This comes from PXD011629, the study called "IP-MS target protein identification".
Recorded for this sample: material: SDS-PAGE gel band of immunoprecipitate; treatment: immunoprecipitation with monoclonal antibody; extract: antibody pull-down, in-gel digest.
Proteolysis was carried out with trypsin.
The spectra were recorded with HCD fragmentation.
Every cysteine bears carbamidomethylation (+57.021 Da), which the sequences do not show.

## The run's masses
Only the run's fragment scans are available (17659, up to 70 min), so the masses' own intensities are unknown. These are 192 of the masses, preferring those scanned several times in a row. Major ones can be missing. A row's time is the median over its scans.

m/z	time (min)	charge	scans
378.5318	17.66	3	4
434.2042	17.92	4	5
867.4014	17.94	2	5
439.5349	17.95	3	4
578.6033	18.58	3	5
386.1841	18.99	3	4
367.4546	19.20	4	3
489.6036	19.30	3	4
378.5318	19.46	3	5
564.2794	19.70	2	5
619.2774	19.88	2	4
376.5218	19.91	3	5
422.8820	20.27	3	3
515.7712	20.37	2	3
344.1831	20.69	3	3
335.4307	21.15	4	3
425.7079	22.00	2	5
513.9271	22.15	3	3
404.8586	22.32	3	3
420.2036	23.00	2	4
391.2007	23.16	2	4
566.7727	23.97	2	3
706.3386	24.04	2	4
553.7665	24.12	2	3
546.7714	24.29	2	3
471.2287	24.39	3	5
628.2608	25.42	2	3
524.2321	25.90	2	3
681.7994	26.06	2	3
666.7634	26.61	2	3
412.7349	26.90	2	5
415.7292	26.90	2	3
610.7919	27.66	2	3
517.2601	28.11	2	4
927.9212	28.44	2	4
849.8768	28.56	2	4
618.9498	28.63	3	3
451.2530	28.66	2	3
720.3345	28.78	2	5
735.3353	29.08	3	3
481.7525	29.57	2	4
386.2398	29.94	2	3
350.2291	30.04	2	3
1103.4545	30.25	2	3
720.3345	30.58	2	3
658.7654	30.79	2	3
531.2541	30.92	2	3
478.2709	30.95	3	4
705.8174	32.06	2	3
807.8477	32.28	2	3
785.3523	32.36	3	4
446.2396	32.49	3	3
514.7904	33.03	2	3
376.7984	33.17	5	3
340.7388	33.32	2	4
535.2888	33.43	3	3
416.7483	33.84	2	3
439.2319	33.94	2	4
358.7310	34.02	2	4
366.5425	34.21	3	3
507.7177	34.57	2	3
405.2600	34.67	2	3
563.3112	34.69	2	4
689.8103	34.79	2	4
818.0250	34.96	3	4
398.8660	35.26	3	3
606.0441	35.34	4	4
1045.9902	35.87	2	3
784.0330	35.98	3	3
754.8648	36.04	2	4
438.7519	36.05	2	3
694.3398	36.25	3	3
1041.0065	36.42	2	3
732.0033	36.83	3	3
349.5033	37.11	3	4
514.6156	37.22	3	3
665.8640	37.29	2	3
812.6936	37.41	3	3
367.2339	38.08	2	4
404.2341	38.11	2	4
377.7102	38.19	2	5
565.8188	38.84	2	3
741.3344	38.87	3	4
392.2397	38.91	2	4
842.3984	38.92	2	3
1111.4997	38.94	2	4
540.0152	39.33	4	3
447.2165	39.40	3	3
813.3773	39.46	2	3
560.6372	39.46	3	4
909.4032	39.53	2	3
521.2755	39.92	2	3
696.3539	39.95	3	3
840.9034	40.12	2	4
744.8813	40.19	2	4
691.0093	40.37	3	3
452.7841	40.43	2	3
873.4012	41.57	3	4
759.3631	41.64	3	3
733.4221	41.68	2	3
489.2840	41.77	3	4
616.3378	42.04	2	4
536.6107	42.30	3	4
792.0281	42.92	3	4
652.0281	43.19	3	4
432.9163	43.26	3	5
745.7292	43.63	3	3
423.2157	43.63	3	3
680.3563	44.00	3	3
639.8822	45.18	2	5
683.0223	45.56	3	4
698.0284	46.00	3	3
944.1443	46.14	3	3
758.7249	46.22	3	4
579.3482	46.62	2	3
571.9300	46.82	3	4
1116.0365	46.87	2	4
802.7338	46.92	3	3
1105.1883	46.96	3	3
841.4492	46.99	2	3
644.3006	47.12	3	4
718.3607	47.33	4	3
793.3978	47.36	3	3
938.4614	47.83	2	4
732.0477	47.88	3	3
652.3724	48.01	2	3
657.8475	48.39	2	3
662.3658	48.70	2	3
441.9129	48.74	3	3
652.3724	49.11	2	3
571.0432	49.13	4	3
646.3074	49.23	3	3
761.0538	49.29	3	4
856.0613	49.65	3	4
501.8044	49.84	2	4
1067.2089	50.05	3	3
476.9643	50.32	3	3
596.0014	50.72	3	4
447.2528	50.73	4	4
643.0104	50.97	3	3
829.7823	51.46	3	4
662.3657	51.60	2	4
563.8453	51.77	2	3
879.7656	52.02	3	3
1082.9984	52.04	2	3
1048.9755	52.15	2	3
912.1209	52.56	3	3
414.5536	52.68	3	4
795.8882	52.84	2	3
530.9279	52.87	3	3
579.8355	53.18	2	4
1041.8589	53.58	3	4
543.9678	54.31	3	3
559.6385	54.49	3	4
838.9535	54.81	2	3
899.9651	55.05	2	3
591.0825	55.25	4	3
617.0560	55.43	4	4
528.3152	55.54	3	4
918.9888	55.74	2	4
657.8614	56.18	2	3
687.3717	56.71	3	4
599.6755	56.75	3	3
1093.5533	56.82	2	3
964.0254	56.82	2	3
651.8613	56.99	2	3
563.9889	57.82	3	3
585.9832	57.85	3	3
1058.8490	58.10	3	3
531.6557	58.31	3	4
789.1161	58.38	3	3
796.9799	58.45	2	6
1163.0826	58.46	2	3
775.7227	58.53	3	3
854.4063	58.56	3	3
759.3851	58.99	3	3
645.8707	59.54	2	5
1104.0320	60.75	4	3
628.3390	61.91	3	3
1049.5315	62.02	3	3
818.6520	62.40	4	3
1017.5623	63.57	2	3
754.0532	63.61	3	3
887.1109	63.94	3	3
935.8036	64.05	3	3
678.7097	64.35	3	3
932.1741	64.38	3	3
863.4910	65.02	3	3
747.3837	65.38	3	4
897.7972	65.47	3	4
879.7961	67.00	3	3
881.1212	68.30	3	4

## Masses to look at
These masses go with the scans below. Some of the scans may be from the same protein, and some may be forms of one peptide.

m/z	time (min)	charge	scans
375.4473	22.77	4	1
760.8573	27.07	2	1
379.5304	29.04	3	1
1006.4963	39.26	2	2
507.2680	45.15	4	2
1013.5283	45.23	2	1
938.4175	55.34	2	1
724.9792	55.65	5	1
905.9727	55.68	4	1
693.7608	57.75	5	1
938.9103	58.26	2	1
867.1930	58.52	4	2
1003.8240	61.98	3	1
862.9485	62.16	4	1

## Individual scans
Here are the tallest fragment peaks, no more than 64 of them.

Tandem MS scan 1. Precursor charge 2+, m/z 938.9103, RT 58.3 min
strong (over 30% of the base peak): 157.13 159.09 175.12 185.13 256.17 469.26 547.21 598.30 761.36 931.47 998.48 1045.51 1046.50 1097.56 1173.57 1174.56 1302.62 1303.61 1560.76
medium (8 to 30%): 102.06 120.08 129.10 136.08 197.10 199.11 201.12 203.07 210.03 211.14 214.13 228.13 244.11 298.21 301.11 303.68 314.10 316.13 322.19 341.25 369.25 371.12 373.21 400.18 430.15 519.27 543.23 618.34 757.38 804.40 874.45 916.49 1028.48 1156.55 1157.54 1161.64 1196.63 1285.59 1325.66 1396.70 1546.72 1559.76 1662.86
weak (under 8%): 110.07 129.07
Top hit: N[+0.9840]SEGWEQNGLYEFFR
Match confidence: 98%
Protein: Calcium homeostasis endoplasmic reticulum protein (CHERP, Q8IWX8, Homo sapiens)
Assignments: 931.47 [y7], 175.12 [y1], 761.36 [y5], 469.26 [y3], 1045.51 [y8], 1302.62 [y10], 159.09 [imm W], 1173.57 [y9], 598.30 [y4], 120.08 [imm F], 322.19 [y2], 136.08 [imm Y], 314.10 [b3-H2O], 1156.55 [y9-NH3], 203.07 [b2], 1285.59 [y10-NH3], 874.45 [y6], 371.12 [b4-H2O], 1028.48 [y8-NH3], 102.06 [imm E]

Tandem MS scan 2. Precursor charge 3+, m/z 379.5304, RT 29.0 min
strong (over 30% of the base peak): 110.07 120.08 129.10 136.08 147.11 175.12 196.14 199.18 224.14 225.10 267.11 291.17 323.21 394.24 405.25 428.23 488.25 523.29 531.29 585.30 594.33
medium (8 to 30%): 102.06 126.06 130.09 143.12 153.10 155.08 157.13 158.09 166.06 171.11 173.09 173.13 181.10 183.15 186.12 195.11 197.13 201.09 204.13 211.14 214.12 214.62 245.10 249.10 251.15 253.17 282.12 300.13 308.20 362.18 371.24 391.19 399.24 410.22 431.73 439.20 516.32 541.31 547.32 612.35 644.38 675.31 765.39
Top hit: LPPPM[+15.9949]PPSER
Match confidence: 99%
Protein: Calcium homeostasis endoplasmic reticulum protein (CHERP, Q8IWX8, Homo sapiens)
Assignments: 585.30 [y5], 175.12 [y1], 488.25 [y4], 405.25 [b4], 183.15 [a2], 308.20 [b3], 102.06 [imm E], 158.09 [y1-NH3], 765.39 [y7-CH4SO], 391.19 [y3], 211.14 [b2]

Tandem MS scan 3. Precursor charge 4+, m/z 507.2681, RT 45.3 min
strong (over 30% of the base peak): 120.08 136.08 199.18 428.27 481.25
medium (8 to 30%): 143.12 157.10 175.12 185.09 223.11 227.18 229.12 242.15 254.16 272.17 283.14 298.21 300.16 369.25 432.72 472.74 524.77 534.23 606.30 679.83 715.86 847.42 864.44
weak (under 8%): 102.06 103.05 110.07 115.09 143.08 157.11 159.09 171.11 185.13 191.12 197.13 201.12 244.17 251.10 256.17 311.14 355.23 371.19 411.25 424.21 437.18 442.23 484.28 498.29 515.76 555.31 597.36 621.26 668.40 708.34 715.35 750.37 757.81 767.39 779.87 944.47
Top hit: LLAAVEAFYSPPSHDRPR
Match confidence: 99%
Protein: Calcium homeostasis endoplasmic reticulum protein (CHERP, Q8IWX8, Homo sapiens)
Assignments: 120.08 [imm F], 136.08 [imm Y], 199.18 [a2], 481.25 [y8++], 428.27 [y3], 524.77 [y9++], 606.30 [y10++], 432.72 [y7++], 227.18 [b2], 272.17 [y2], 157.10 [int SP-CO], 534.23 [int PPSHD], 679.83 [y11++], 242.15 [int AAV], 143.12 [int AV-CO], 472.74 [y8-NH3++], 283.14 [int FY-CO], 298.21 [b3], 175.12 [y1], 864.44 [y7], 847.42 [y7-NH3], 369.25 [b4], 715.86 [y12++ 13C], 229.12 [int VE], 223.11 [int YS-CO], 185.09 [int SP], 254.16 [y2-H2O], 300.16 [int AVE], 256.17 [int LAA], 779.87 [y13++], 597.36 [b6], 715.35 [y12++], 371.19 [int AAVE], 143.08 [int AA], 355.23 [int LAAV], 201.12 [int VE-CO], 251.10 [int YS], 411.25 [y3-NH3], 437.18 [int PSHD], 171.11 [int AV], 102.06 [imm E], 185.13 [int LA], 767.39 [y6], 110.07 [imm H], 944.47 [y8-NH3], 157.11 [y1-H2O], 668.40 [b7], 750.37 [y6-NH3], 311.14 [int FY], 115.09 [int AA-CO], 424.21 [y7-NH3++], 515.76 [y9-H2O++]

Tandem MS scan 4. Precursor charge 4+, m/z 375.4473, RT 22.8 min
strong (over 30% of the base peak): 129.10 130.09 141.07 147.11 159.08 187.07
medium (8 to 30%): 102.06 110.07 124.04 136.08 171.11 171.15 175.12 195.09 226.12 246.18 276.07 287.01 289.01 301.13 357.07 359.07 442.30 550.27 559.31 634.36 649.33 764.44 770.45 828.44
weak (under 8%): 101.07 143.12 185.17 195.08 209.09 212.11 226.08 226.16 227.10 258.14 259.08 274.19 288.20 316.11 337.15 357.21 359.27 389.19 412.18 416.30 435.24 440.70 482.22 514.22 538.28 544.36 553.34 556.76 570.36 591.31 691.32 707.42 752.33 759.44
Top hit: LGEENKGHQM[+15.9949]LVK
Match confidence: 99%
Protein: Calcium homeostasis endoplasmic reticulum protein (CHERP, Q8IWX8, Homo sapiens)
Assignments: 129.10 [y1-H2O], 147.11 [y1], 130.09 [y1-NH3], 110.07 [imm H], 102.06 [imm E], 246.18 [y2], 764.44 [y7-CH4SO], 828.44 [y7], 442.30 [y4-CH4SO], 171.11 [b2], 634.36 [y5], 359.27 [y3], 707.42 [y6-CH4SO], 316.11 [int GEE], 570.36 [y5-CH4SO], 143.12 [a2], 591.31 [y10-H2O++], 101.07 [imm Q], 389.19 [int QM[+15.9949]L]

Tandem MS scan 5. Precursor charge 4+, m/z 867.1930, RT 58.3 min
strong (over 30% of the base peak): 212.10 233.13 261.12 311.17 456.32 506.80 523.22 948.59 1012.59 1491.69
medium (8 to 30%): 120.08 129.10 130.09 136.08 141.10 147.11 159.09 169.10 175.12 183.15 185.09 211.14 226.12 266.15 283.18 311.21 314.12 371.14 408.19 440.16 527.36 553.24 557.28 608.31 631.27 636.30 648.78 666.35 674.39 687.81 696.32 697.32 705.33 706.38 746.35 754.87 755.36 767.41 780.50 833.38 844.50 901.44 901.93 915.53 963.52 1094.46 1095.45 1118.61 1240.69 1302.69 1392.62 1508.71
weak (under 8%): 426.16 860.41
Top hit: QGPPHIN[+0.9840]HDDPSLVPNVPYFDLPAGLM[+15.9949]APLVK
Match confidence: 75%
Also possible: something else (confidence 25%)
Protein: Calcium homeostasis endoplasmic reticulum protein (CHERP, Q8IWX8, Homo sapiens), if the peptide is right
Assignments: 523.22 [int PYFD], 1012.59 [y10], 212.10 [int PN], 311.17 [int VPN], 1491.69 [b14-NH3], 456.32 [y4], 948.59 [y10-CH4SO], 506.80 [y10++], 261.12 [int PY], 233.13 [int PY-CO], 120.08 [imm F], 844.50 [y8], 754.87 [b14++], 1095.45 [b10-NH3], 147.11 [y1], 557.28 [int PAGLM[+15.9949]A], 527.36 [y5], 169.10 [int PA], 915.53 [y9], 141.10 [int PA-CO], 674.39 [y6], 211.14 [int LP], 1508.71 [b14], 129.10 [y1-H2O], 226.12 [int PAG], 136.08 [imm Y], 705.33 [b13++], 780.50 [y8-CH4SO], 185.09 [int PS], 130.09 [y1-NH3], 408.19 [int PYF], 746.35 [b14-NH3++], 1094.46 [b10-H2O], 1240.69 [y12], 1392.62 [b13-NH3], 696.32 [b13-H2O++], 767.41 [y14-NH3++], 648.78 [b12++], 183.15 [int LP-CO], 636.30 [int PYFDL], 860.41 [b16++], 426.16 [int YFD]

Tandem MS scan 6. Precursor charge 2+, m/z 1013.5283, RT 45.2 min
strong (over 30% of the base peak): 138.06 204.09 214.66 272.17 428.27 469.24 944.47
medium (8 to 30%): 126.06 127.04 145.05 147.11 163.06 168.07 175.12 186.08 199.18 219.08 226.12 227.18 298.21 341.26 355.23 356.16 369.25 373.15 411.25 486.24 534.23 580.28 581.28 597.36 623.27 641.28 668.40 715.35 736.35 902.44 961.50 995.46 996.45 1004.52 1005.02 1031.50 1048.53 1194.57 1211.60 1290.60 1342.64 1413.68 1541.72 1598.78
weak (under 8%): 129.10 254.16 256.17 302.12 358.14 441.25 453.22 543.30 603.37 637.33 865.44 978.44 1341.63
The same neutral mass as scan 3, in a different charge state and at about the same time. The peaks in common include that scan's b3, b4, b6, b7, y1, y2, y3 and y12++.
Top hit: LLAAVEAFYSPPSHDRPR
Match confidence: 99%
Protein: Calcium homeostasis endoplasmic reticulum protein (CHERP, Q8IWX8, Homo sapiens)
Assignments: 428.27 [y3], 944.47 [y8-NH3], 272.17 [y2], 369.25 [b4], 961.50 [y8], 298.21 [b3], 534.23 [int PPSHD], 1005.02 [prec-NH3++], 227.18 [b2], 715.35 [y12++], 1194.57 [y10-NH3], 1211.60 [y10], 1598.78 [b15], 175.12 [y1], 1031.50 [y9-NH3], 1048.53 [y9], 355.23 [int LAAV], 411.25 [y3-NH3], 1004.52 [prec-H2O++], 1541.72 [y13-NH3], 597.36 [b6], 199.18 [a2], 668.40 [b7], 341.26 [a4], 256.17 [int LAA], 1341.63 [y11-NH3], 254.16 [y2-H2O], 543.30 [y4]

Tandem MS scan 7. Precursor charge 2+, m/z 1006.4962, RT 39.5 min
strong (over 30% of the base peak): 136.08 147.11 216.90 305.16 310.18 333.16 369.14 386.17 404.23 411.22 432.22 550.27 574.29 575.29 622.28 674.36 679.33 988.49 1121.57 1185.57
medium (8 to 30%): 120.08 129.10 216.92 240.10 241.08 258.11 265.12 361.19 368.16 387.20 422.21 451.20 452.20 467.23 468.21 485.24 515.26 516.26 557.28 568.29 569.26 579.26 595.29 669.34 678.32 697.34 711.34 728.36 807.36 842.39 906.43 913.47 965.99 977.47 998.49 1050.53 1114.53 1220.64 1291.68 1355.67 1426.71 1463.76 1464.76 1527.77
Top hit: QEQVTAAVAHAVEQQM[+15.9949]QK
Match confidence: 99%
Protein: Calcium homeostasis endoplasmic reticulum protein (CHERP, Q8IWX8, Homo sapiens)
Assignments: 369.14 [b3-NH3], 386.17 [b3], 1121.57 [y10-CH4SO], 1185.57 [y10], 147.11 [y1], 550.27 [y4], 678.32 [y5], 258.11 [b2], 422.21 [y3], 1114.53 [y9], 977.47 [y8], 1050.53 [y9-CH4SO], 1527.77 [y14], 129.10 [y1-H2O], 913.47 [y8-CH4SO], 807.36 [y6], 1464.76 [y14-CH4SO 13C], 569.26 [b5-NH3], 368.16 [b3-H2O], 1355.67 [y12], 1463.76 [y14-CH4SO], 467.23 [b4-H2O], 711.34 [b7-NH3], 241.08 [b2-NH3], 1291.68 [y12-CH4SO], 728.36 [b7], 468.21 [b4-NH3], 240.10 [b2-H2O], 906.43 [y7], 1220.64 [y11-CH4SO], 1426.71 [y13], 485.24 [b4]

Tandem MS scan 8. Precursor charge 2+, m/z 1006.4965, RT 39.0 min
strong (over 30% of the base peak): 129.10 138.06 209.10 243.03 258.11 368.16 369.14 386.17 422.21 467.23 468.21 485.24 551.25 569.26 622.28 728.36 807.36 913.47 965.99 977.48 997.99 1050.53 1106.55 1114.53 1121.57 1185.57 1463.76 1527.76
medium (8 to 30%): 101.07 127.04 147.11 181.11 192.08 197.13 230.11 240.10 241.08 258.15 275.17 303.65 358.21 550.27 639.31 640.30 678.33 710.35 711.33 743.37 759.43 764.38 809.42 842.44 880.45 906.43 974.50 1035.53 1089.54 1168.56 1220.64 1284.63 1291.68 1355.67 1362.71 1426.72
Same precursor as scan 7 and at about the same time. Shared peaks include scan 7's y6, y7, y8, y9, y10, y12, y13 and y14.
Top hit: QEQVTAAVAHAVEQQM[+15.9949]QK
Match confidence: 99%
Protein: Calcium homeostasis endoplasmic reticulum protein (CHERP, Q8IWX8, Homo sapiens)
Assignments: 369.14 [b3-NH3], 386.17 [b3], 1185.57 [y10], 1121.57 [y10-CH4SO], 209.10 [int AH], 258.11 [b2], 1463.76 [y14-CH4SO], 1114.53 [y9], 997.99 [prec-NH3++], 977.48 [y8], 422.21 [y3], 368.16 [b3-H2O], 913.47 [y8-CH4SO], 1050.53 [y9-CH4SO], 807.36 [y6], 1106.55 [b11], 485.24 [b4], 1527.76 [y14], 467.23 [b4-H2O], 728.36 [b7], 468.21 [b4-NH3], 129.10 [y1-H2O], 569.26 [b5-NH3], 711.33 [b7-NH3], 1291.68 [y12-CH4SO], 240.10 [b2-H2O], 241.08 [b2-NH3], 258.15 [y2-NH3], 743.37 [y6-CH4SO], 710.35 [b7-H2O], 1355.67 [y12], 639.31 [b6-H2O], 1362.71 [y13-CH4SO], 101.07 [a1], 1284.63 [y11], 147.11 [y1], 906.43 [y7], 230.11 [a2], 550.27 [y4], 1426.72 [y13], 764.38 [y14++], 1089.54 [b11-NH3], 1035.53 [b10], 880.45 [b9-H2O], 842.44 [y7-CH4SO], 358.21 [y3-CH4SO], 809.42 [b8-H2O], 1220.64 [y11-CH4SO], 640.30 [b6-NH3], 181.11 [int AH-CO], 275.17 [y2], 974.50 [prec-CH4SO++], 678.33 [y5]

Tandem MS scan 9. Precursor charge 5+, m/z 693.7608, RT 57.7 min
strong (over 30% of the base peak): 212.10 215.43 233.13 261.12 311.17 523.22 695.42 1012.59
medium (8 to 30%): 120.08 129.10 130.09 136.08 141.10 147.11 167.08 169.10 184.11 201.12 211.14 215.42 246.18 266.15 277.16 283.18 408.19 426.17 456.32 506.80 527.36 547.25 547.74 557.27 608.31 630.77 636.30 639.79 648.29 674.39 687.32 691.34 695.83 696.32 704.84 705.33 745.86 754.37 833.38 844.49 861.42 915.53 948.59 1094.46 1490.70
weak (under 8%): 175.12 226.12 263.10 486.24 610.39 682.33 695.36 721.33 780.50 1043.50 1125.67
Top hit: QGPPHINHDDPSLVPNVPYFDLPAGLM[+15.9949]APLVK
Match confidence: 90%
Protein: Calcium homeostasis endoplasmic reticulum protein (CHERP, Q8IWX8, Homo sapiens)
Assignments: 523.22 [int PYFD], 1012.59 [y10], 311.17 [int VPN], 636.30 [int PYFDL], 120.08 [imm F], 674.39 [y6], 456.32 [y4], 147.11 [y1], 948.59 [y10-CH4SO], 844.49 [y8], 527.36 [y5], 915.53 [y9], 754.37 [b14++], 547.74 [b10-NH3++], 705.33 [b13++ 13C], 1094.46 [b10-NH3], 745.86 [b14-NH3++], 704.84 [b13++], 696.32 [b13-NH3++], 639.79 [b12-NH3++], 1490.70 [b14-NH3], 129.10 [y1-H2O], 136.08 [imm Y], 506.80 [y10++], 246.18 [y2], 648.29 [b12++], 557.27 [int PAGLM[+15.9949]A], 408.19 [int PYF], 547.25 [b10-H2O++], 695.83 [b13-H2O++], 426.17 [int YFD], 130.09 [y1-NH3], 780.50 [y8-CH4SO], 486.24 [int PAGLM[+15.9949]], 226.12 [int PAG], 610.39 [y6-CH4SO], 1125.67 [y11]

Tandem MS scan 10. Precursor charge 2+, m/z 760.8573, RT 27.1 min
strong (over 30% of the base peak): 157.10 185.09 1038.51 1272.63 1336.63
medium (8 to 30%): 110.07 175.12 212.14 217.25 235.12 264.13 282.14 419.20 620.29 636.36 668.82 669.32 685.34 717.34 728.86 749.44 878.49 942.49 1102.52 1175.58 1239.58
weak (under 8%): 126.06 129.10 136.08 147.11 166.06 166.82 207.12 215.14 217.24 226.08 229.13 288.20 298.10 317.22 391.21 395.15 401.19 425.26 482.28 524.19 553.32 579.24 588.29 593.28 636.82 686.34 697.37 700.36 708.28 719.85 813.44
Top hit: SPPHCELM[+15.9949]AGHLR
Match confidence: 99%
Protein: Calcium homeostasis endoplasmic reticulum protein (CHERP, Q8IWX8, Homo sapiens)
Assignments: 157.10 [a2], 1272.63 [y11-CH4SO], 185.09 [b2], 1336.63 [y11], 1038.51 [y9-CH4SO], 264.13 [b3-H2O], 235.12 [int PH], 1175.58 [y10-CH4SO], 1102.52 [y9], 685.34 [y12-CH4SO++], 175.12 [y1], 717.34 [y12++], 728.86 [prec-CH4SO++], 1239.58 [y10], 878.49 [y8-CH4SO], 419.20 [b4], 110.07 [imm H], 942.49 [y8], 749.44 [y7-CH4SO], 636.36 [y6-CH4SO], 282.14 [b3], 669.32 [y11++ 13C], 620.29 [y10++], 668.82 [y11++], 553.32 [y5], 636.82 [y11-CH4SO++], 207.12 [int PH-CO], 482.28 [y4], 588.29 [y10-CH4SO++], 288.20 [y2], 813.44 [y7], 579.24 [b5], 391.21 [a4], 700.36 [y6], 425.26 [y3], 708.28 [b6], 524.19 [int PHCE], 298.10 [int HC], 401.19 [b4-H2O], 395.15 [int PHC]

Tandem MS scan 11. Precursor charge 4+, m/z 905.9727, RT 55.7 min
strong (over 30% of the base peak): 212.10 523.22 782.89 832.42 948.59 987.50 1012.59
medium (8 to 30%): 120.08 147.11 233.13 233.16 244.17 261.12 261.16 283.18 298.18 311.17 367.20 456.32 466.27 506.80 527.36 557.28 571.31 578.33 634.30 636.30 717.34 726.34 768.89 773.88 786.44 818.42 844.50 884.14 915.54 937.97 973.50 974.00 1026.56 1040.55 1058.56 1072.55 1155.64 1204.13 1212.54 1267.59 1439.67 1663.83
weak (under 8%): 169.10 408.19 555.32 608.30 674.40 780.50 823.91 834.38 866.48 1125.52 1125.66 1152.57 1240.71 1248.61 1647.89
Relative to scan 9, this peptide measures about 156.09 Da heavier. The peaks in common include that scan's y1, y4, y5, y6, y8, y9, y10 and y10++. Moved by the same mass, divided by the ion's charge: that scan's b12++ to 726.34 (b13++ here), b13++ to 782.89 (b14++ here), b14++ to 832.42 (b15++ here).
Top hit: RQGPPHINHDDPSLVPNVPYFDLPAGLM[+15.9949]APLVK
Match confidence: 99%
Protein: Calcium homeostasis endoplasmic reticulum protein (CHERP, Q8IWX8, Homo sapiens)
Assignments: 832.42 [b15++], 1012.59 [y10], 523.22 [int PYFD], 212.10 [int PN], 782.89 [b14++], 987.50 [b18++], 948.59 [y10-CH4SO], 634.30 [b11++], 311.17 [int VPN], 506.80 [y10++], 1267.59 [b11], 456.32 [y4], 261.12 [int PY], 937.97 [b17++], 233.13 [int PY-CO], 773.88 [b14-H2O++], 844.50 [y8], 298.18 [int PSL], 147.11 [y1], 120.08 [imm F], 717.34 [b13-H2O++], 636.30 [int PYFDL], 557.28 [int PAGLM[+15.9949]A], 527.36 [y5], 726.34 [b13++], 786.44 [b7], 915.54 [y9], 1663.83 [b15], 1248.61 [b22++], 1647.89 [y15], 169.10 [int PA], 823.91 [b15-NH3++], 1152.57 [b10], 674.40 [y6], 408.19 [int PYF], 780.50 [y8-CH4SO]

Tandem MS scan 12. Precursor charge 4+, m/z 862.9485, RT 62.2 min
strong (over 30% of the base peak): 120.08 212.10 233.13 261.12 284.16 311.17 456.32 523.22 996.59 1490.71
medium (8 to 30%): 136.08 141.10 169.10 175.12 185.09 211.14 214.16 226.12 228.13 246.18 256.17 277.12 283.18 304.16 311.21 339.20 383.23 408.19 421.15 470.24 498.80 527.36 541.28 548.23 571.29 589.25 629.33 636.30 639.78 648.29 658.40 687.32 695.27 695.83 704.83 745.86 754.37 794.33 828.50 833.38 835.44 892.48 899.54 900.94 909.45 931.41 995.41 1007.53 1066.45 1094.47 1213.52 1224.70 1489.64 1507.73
Against scan 9, the neutral mass is about 16.00 Da lighter. Recurring here: scan 9's b12++, b13++, b14++, y2, y4 and y5. Moved by the same mass, divided by the ion's charge: that scan's y6 to 658.40, y8 to 828.50, y9 to 899.54, y10 to 996.59, y10++ to 498.80.
Top hit: QGPPHINHDDPSLVPNVPYFDLPAGLMAPLVK
Match confidence: 90%
Protein: Calcium homeostasis endoplasmic reticulum protein (CHERP, Q8IWX8, Homo sapiens)
Assignments: 996.59 [y10], 523.22 [int PYFD], 456.32 [y4], 311.17 [int VPN], 120.08 [imm F], 1490.71 [b14-NH3], 828.50 [y8], 754.37 [b14++], 527.36 [y5], 1094.47 [b10-NH3], 658.40 [y6], 541.28 [int PAGLMA], 909.45 [b17++], 226.12 [int PAG], 899.54 [y9], 745.86 [b14-NH3++], 498.80 [y10++], 1507.73 [b14], 704.83 [b13++], 695.83 [b13-H2O++], 136.08 [imm Y], 339.20 [int LPAG], 1224.70 [y12], 639.78 [b12-NH3++], 246.18 [y2], 900.94 [b17-NH3++], 636.30 [int PYFDL], 408.19 [int PYF], 648.29 [b12++], 571.29 [int PNVPY], 470.24 [int PAGLM]

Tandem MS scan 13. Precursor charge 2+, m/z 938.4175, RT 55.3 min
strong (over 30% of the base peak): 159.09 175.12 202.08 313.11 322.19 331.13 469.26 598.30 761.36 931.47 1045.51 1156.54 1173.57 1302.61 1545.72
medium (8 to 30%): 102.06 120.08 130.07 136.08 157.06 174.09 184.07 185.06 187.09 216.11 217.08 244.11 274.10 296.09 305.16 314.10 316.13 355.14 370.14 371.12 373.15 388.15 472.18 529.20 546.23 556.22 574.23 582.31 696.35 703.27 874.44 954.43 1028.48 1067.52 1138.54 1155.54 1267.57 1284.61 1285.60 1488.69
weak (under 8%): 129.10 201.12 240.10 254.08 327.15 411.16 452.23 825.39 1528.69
Compared with scan 1, the neutral mass is about 0.99 Da lighter. The peaks in common include that scan's y3, y4, y5, y6, y7, y8, y9 and y10. Moved by the same mass: scan 1's b2 to 202.08.
Top hit: NSEGWEQNGLYEFFR
Match confidence: 99%
Protein: Calcium homeostasis endoplasmic reticulum protein (CHERP, Q8IWX8, Homo sapiens)
Assignments: 1302.61 [y10], 1173.57 [y9], 1045.51 [y8], 761.36 [y5], 931.47 [y7], 159.09 [imm W], 202.08 [b2], 469.26 [y3], 1545.72 [y12], 598.30 [y4], 175.12 [y1], 322.19 [y2], 331.13 [b3], 313.11 [b3-H2O], 1156.54 [y9-NH3], 244.11 [int GW], 1285.60 [y10-NH3], 174.09 [a2], 874.44 [y6], 1488.69 [y11], 388.15 [b4], 546.23 [a5], 102.06 [imm E], 371.12 [b4-NH3], 370.14 [b4-H2O], 185.06 [b2-NH3], 184.07 [b2-H2O], 120.08 [imm F], 314.10 [b3-NH3], 1284.61 [y10-H2O], 274.10 [int SEG], 373.15 [int EGW], 216.11 [int GW-CO], 1028.48 [y8-NH3], 574.23 [b5], 217.08 [int SE], 355.14 [int EGW-H2O], 136.08 [imm Y], 305.16 [y2-NH3], 316.13 [int WE], 703.27 [b6], 556.22 [b5-H2O], 452.23 [y3-NH3], 1528.69 [y12-NH3]

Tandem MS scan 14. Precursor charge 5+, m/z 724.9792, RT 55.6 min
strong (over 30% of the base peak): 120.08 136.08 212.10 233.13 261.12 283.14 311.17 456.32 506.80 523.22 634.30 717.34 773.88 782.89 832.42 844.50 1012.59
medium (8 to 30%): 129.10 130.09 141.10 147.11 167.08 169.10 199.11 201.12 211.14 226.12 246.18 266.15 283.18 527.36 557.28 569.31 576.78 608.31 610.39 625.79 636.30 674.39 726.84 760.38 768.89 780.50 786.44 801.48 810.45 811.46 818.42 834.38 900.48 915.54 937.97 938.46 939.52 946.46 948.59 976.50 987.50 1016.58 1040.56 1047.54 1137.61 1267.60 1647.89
Same neutral mass as scan 11, in a different charge state and at about the same time. The peaks in common include that scan's y4, y5, y6, y8, y9, y10, y10++ and y15.
Top hit: RQGPPHINHDDPSLVPNVPYFDLPAGLM[+15.9949]APLVK
Match confidence: 99%
Protein: Calcium homeostasis endoplasmic reticulum protein (CHERP, Q8IWX8, Homo sapiens)
Assignments: 212.10 [int PN], 832.42 [b15++], 523.22 [int PYFD], 1012.59 [y10], 634.30 [b11++], 782.89 [b14++], 311.17 [int VPN], 717.34 [b13-H2O++], 506.80 [y10++], 456.32 [y4], 844.50 [y8], 120.08 [imm F], 773.88 [b14-H2O++], 233.13 [int PY-CO], 261.12 [int PY], 136.08 [imm Y], 948.59 [y10-CH4SO], 636.30 [int PYFDL], 938.46 [b17++ 13C], 674.39 [y6], 527.36 [y5], 147.11 [y1], 1267.60 [b11], 915.54 [y9], 557.28 [int PAGLM[+15.9949]A], 129.10 [y1-H2O], 169.10 [int PA], 937.97 [b17++], 226.12 [int PAG], 786.44 [b7], 987.50 [b18++], 780.50 [y8-CH4SO], 141.10 [int PA-CO], 246.18 [y2], 576.78 [b10++], 1647.89 [y15], 211.14 [int LP], 610.39 [y6-CH4SO], 900.48 [b8], 625.79 [b11-NH3++], 130.09 [y1-NH3], 201.12 [int SL]

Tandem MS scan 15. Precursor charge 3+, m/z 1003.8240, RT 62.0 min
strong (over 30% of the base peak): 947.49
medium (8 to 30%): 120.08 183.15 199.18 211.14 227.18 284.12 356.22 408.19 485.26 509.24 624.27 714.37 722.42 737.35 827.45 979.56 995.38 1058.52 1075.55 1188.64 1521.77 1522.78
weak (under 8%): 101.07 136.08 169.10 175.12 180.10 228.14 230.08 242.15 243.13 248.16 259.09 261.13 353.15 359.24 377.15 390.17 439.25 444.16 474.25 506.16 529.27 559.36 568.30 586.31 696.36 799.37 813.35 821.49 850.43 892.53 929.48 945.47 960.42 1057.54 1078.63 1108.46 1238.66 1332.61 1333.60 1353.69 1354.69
Top hit: LLEETQLDM[+15.9949]NEFDNLLQPIIDTCTK
Match confidence: 99%
Protein: Calcium homeostasis endoplasmic reticulum protein (CHERP, Q8IWX8, Homo sapiens)
Assignments: 947.49 [y8], 624.27 [y5], 737.35 [y6], 1058.52 [y9-NH3], 509.24 [y4], 199.18 [a2], 227.18 [b2], 120.08 [imm F], 183.15 [int PI-CO], 714.37 [b6], 408.19 [y3], 1075.55 [y9], 485.26 [b4], 211.14 [int PI], 827.45 [b7], 356.22 [b3], 439.25 [int PIID], 1057.54 [y9-H2O], 850.43 [y7], 228.14 [int NL], 929.48 [y8-H2O], 243.13 [int LE], 474.25 [y8++], 242.15 [int QL], 696.36 [b6-H2O], 230.08 [int DN], 101.07 [imm Q], 1332.61 [b11], 259.09 [int EE], 586.31 [b5], 506.16 [int DM[+15.9949]NE], 377.15 [int FDN], 568.30 [b5-H2O], 248.16 [y2], 529.27 [y9-H2O++]
Likely co-fragmented peptide: LM[+15.9949]EPYYFVEVQAPADCVSAVYTVLAR/3 at m/z 1003.16, with 175.12 [y1], 261.13 [b2], 359.24 [y3], 390.17 [b3], 559.36 [y5], 722.42 [y6], 813.35 [b6], 821.49 [y7], 892.53 [y8], 960.42 [b7], 979.56 [y9], 1078.63 [y10], 1238.66 [y11], 1353.69 [y12], 1521.77 [y14]

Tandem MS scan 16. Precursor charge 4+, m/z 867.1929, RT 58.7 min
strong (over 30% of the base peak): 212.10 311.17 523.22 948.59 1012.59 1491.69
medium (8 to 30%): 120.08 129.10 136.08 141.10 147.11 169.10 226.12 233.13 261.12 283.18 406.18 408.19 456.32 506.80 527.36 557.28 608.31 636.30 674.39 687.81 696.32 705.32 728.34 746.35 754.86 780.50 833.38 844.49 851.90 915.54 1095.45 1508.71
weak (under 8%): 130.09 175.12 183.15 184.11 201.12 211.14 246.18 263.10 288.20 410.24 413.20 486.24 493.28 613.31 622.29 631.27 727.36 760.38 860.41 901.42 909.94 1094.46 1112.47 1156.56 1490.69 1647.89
Compared with scan 9, this peptide measures about 0.97 Da heavier. Recurring here: scan 9's y2, y4, y5, y6, y8, y9, y10 and y10++. Moved by the same mass, divided by the ion's charge: scan 9's b13++ to 705.32, b14++ to 754.86.
Top hit: QGPPHIN[+0.9840]HDDPSLVPNVPYFDLPAGLM[+15.9949]APLVK
Match confidence: 80%
Also possible: something else (confidence 20%)
Protein: Calcium homeostasis endoplasmic reticulum protein (CHERP, Q8IWX8, Homo sapiens), if the peptide is right
Assignments: 523.22 [int PYFD], 1012.59 [y10], 212.10 [int PN], 311.17 [int VPN], 948.59 [y10-CH4SO], 1491.69 [b14-NH3], 120.08 [imm F], 261.12 [int PY], 233.13 [int PY-CO], 456.32 [y4], 506.80 [y10++], 844.49 [y8], 1095.45 [b10-NH3], 147.11 [y1], 915.54 [y9], 674.39 [y6], 169.10 [int PA], 557.28 [int PAGLM[+15.9949]A], 636.30 [int PYFDL], 754.86 [b14++], 129.10 [y1-H2O], 1508.71 [b14], 746.35 [b14-NH3++], 136.08 [imm Y], 141.10 [int PA-CO], 780.50 [y8-CH4SO], 851.90 [b16-NH3++], 226.12 [int PAG], 696.32 [b13-H2O++], 527.36 [y5], 408.19 [int PYF], 728.34 [b7-NH3], 705.32 [b13++], 410.24 [int VPNV], 727.36 [b7-H2O], 183.15 [int LP-CO], 1094.46 [b10-H2O], 130.09 [y1-NH3], 211.14 [int LP], 184.11 [int PN-CO], 1112.47 [b10], 486.24 [int PAGLM[+15.9949]], 901.42 [b17-NH3++], 860.41 [b16++], 413.20 [int DPSL], 201.12 [int SL], 263.10 [int FD], 1647.89 [y15], 909.94 [b17++], 613.31 [b6-NH3], 246.18 [y2]

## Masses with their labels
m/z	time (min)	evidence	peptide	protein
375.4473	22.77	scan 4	LGEENKGHQM[+15.9949]LVK	CHERP
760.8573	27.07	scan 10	SPPHCELM[+15.9949]AGHLR	CHERP
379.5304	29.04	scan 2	LPPPM[+15.9949]PPSER	CHERP
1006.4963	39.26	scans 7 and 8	QEQVTAAVAHAVEQQM[+15.9949]QK	CHERP
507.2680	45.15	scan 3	LLAAVEAFYSPPSHDRPR	CHERP
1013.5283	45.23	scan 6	LLAAVEAFYSPPSHDRPR	CHERP
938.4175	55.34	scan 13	NSEGWEQNGLYEFFR	CHERP
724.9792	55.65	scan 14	RQGPPHINHDDPSLVPNVPYFDLPAGLM[+15.9949]APLVK	CHERP
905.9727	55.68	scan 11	RQGPPHINHDDPSLVPNVPYFDLPAGLM[+15.9949]APLVK	CHERP
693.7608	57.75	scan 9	QGPPHINHDDPSLVPNVPYFDLPAGLM[+15.9949]APLVK	CHERP
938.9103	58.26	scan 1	N[+0.9840]SEGWEQNGLYEFFR	CHERP
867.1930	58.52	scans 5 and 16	QGPPHIN[+0.9840]HDDPSLVPNVPYFDLPAGLM[+15.9949]APLVK (uncertain)	CHERP, if the peptide is right
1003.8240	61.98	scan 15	LLEETQLDM[+15.9949]NEFDNLLQPIIDTCTK	CHERP
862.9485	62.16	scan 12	QGPPHINHDDPSLVPNVPYFDLPAGLMAPLVK	CHERP

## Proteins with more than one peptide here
- Scans 1, 2, 3, 4, 6, 7, 8, 9, 10, 11, 12, 13, 14 and 15: 9 peptides of Calcium homeostasis endoplasmic reticulum protein (CHERP, Q8IWX8, Homo sapiens). These scans cover residues 128-170, 186-198, 628-660, 676-718 and 839-851 of its 916 residues. Scans 5 and 16 may belong here too.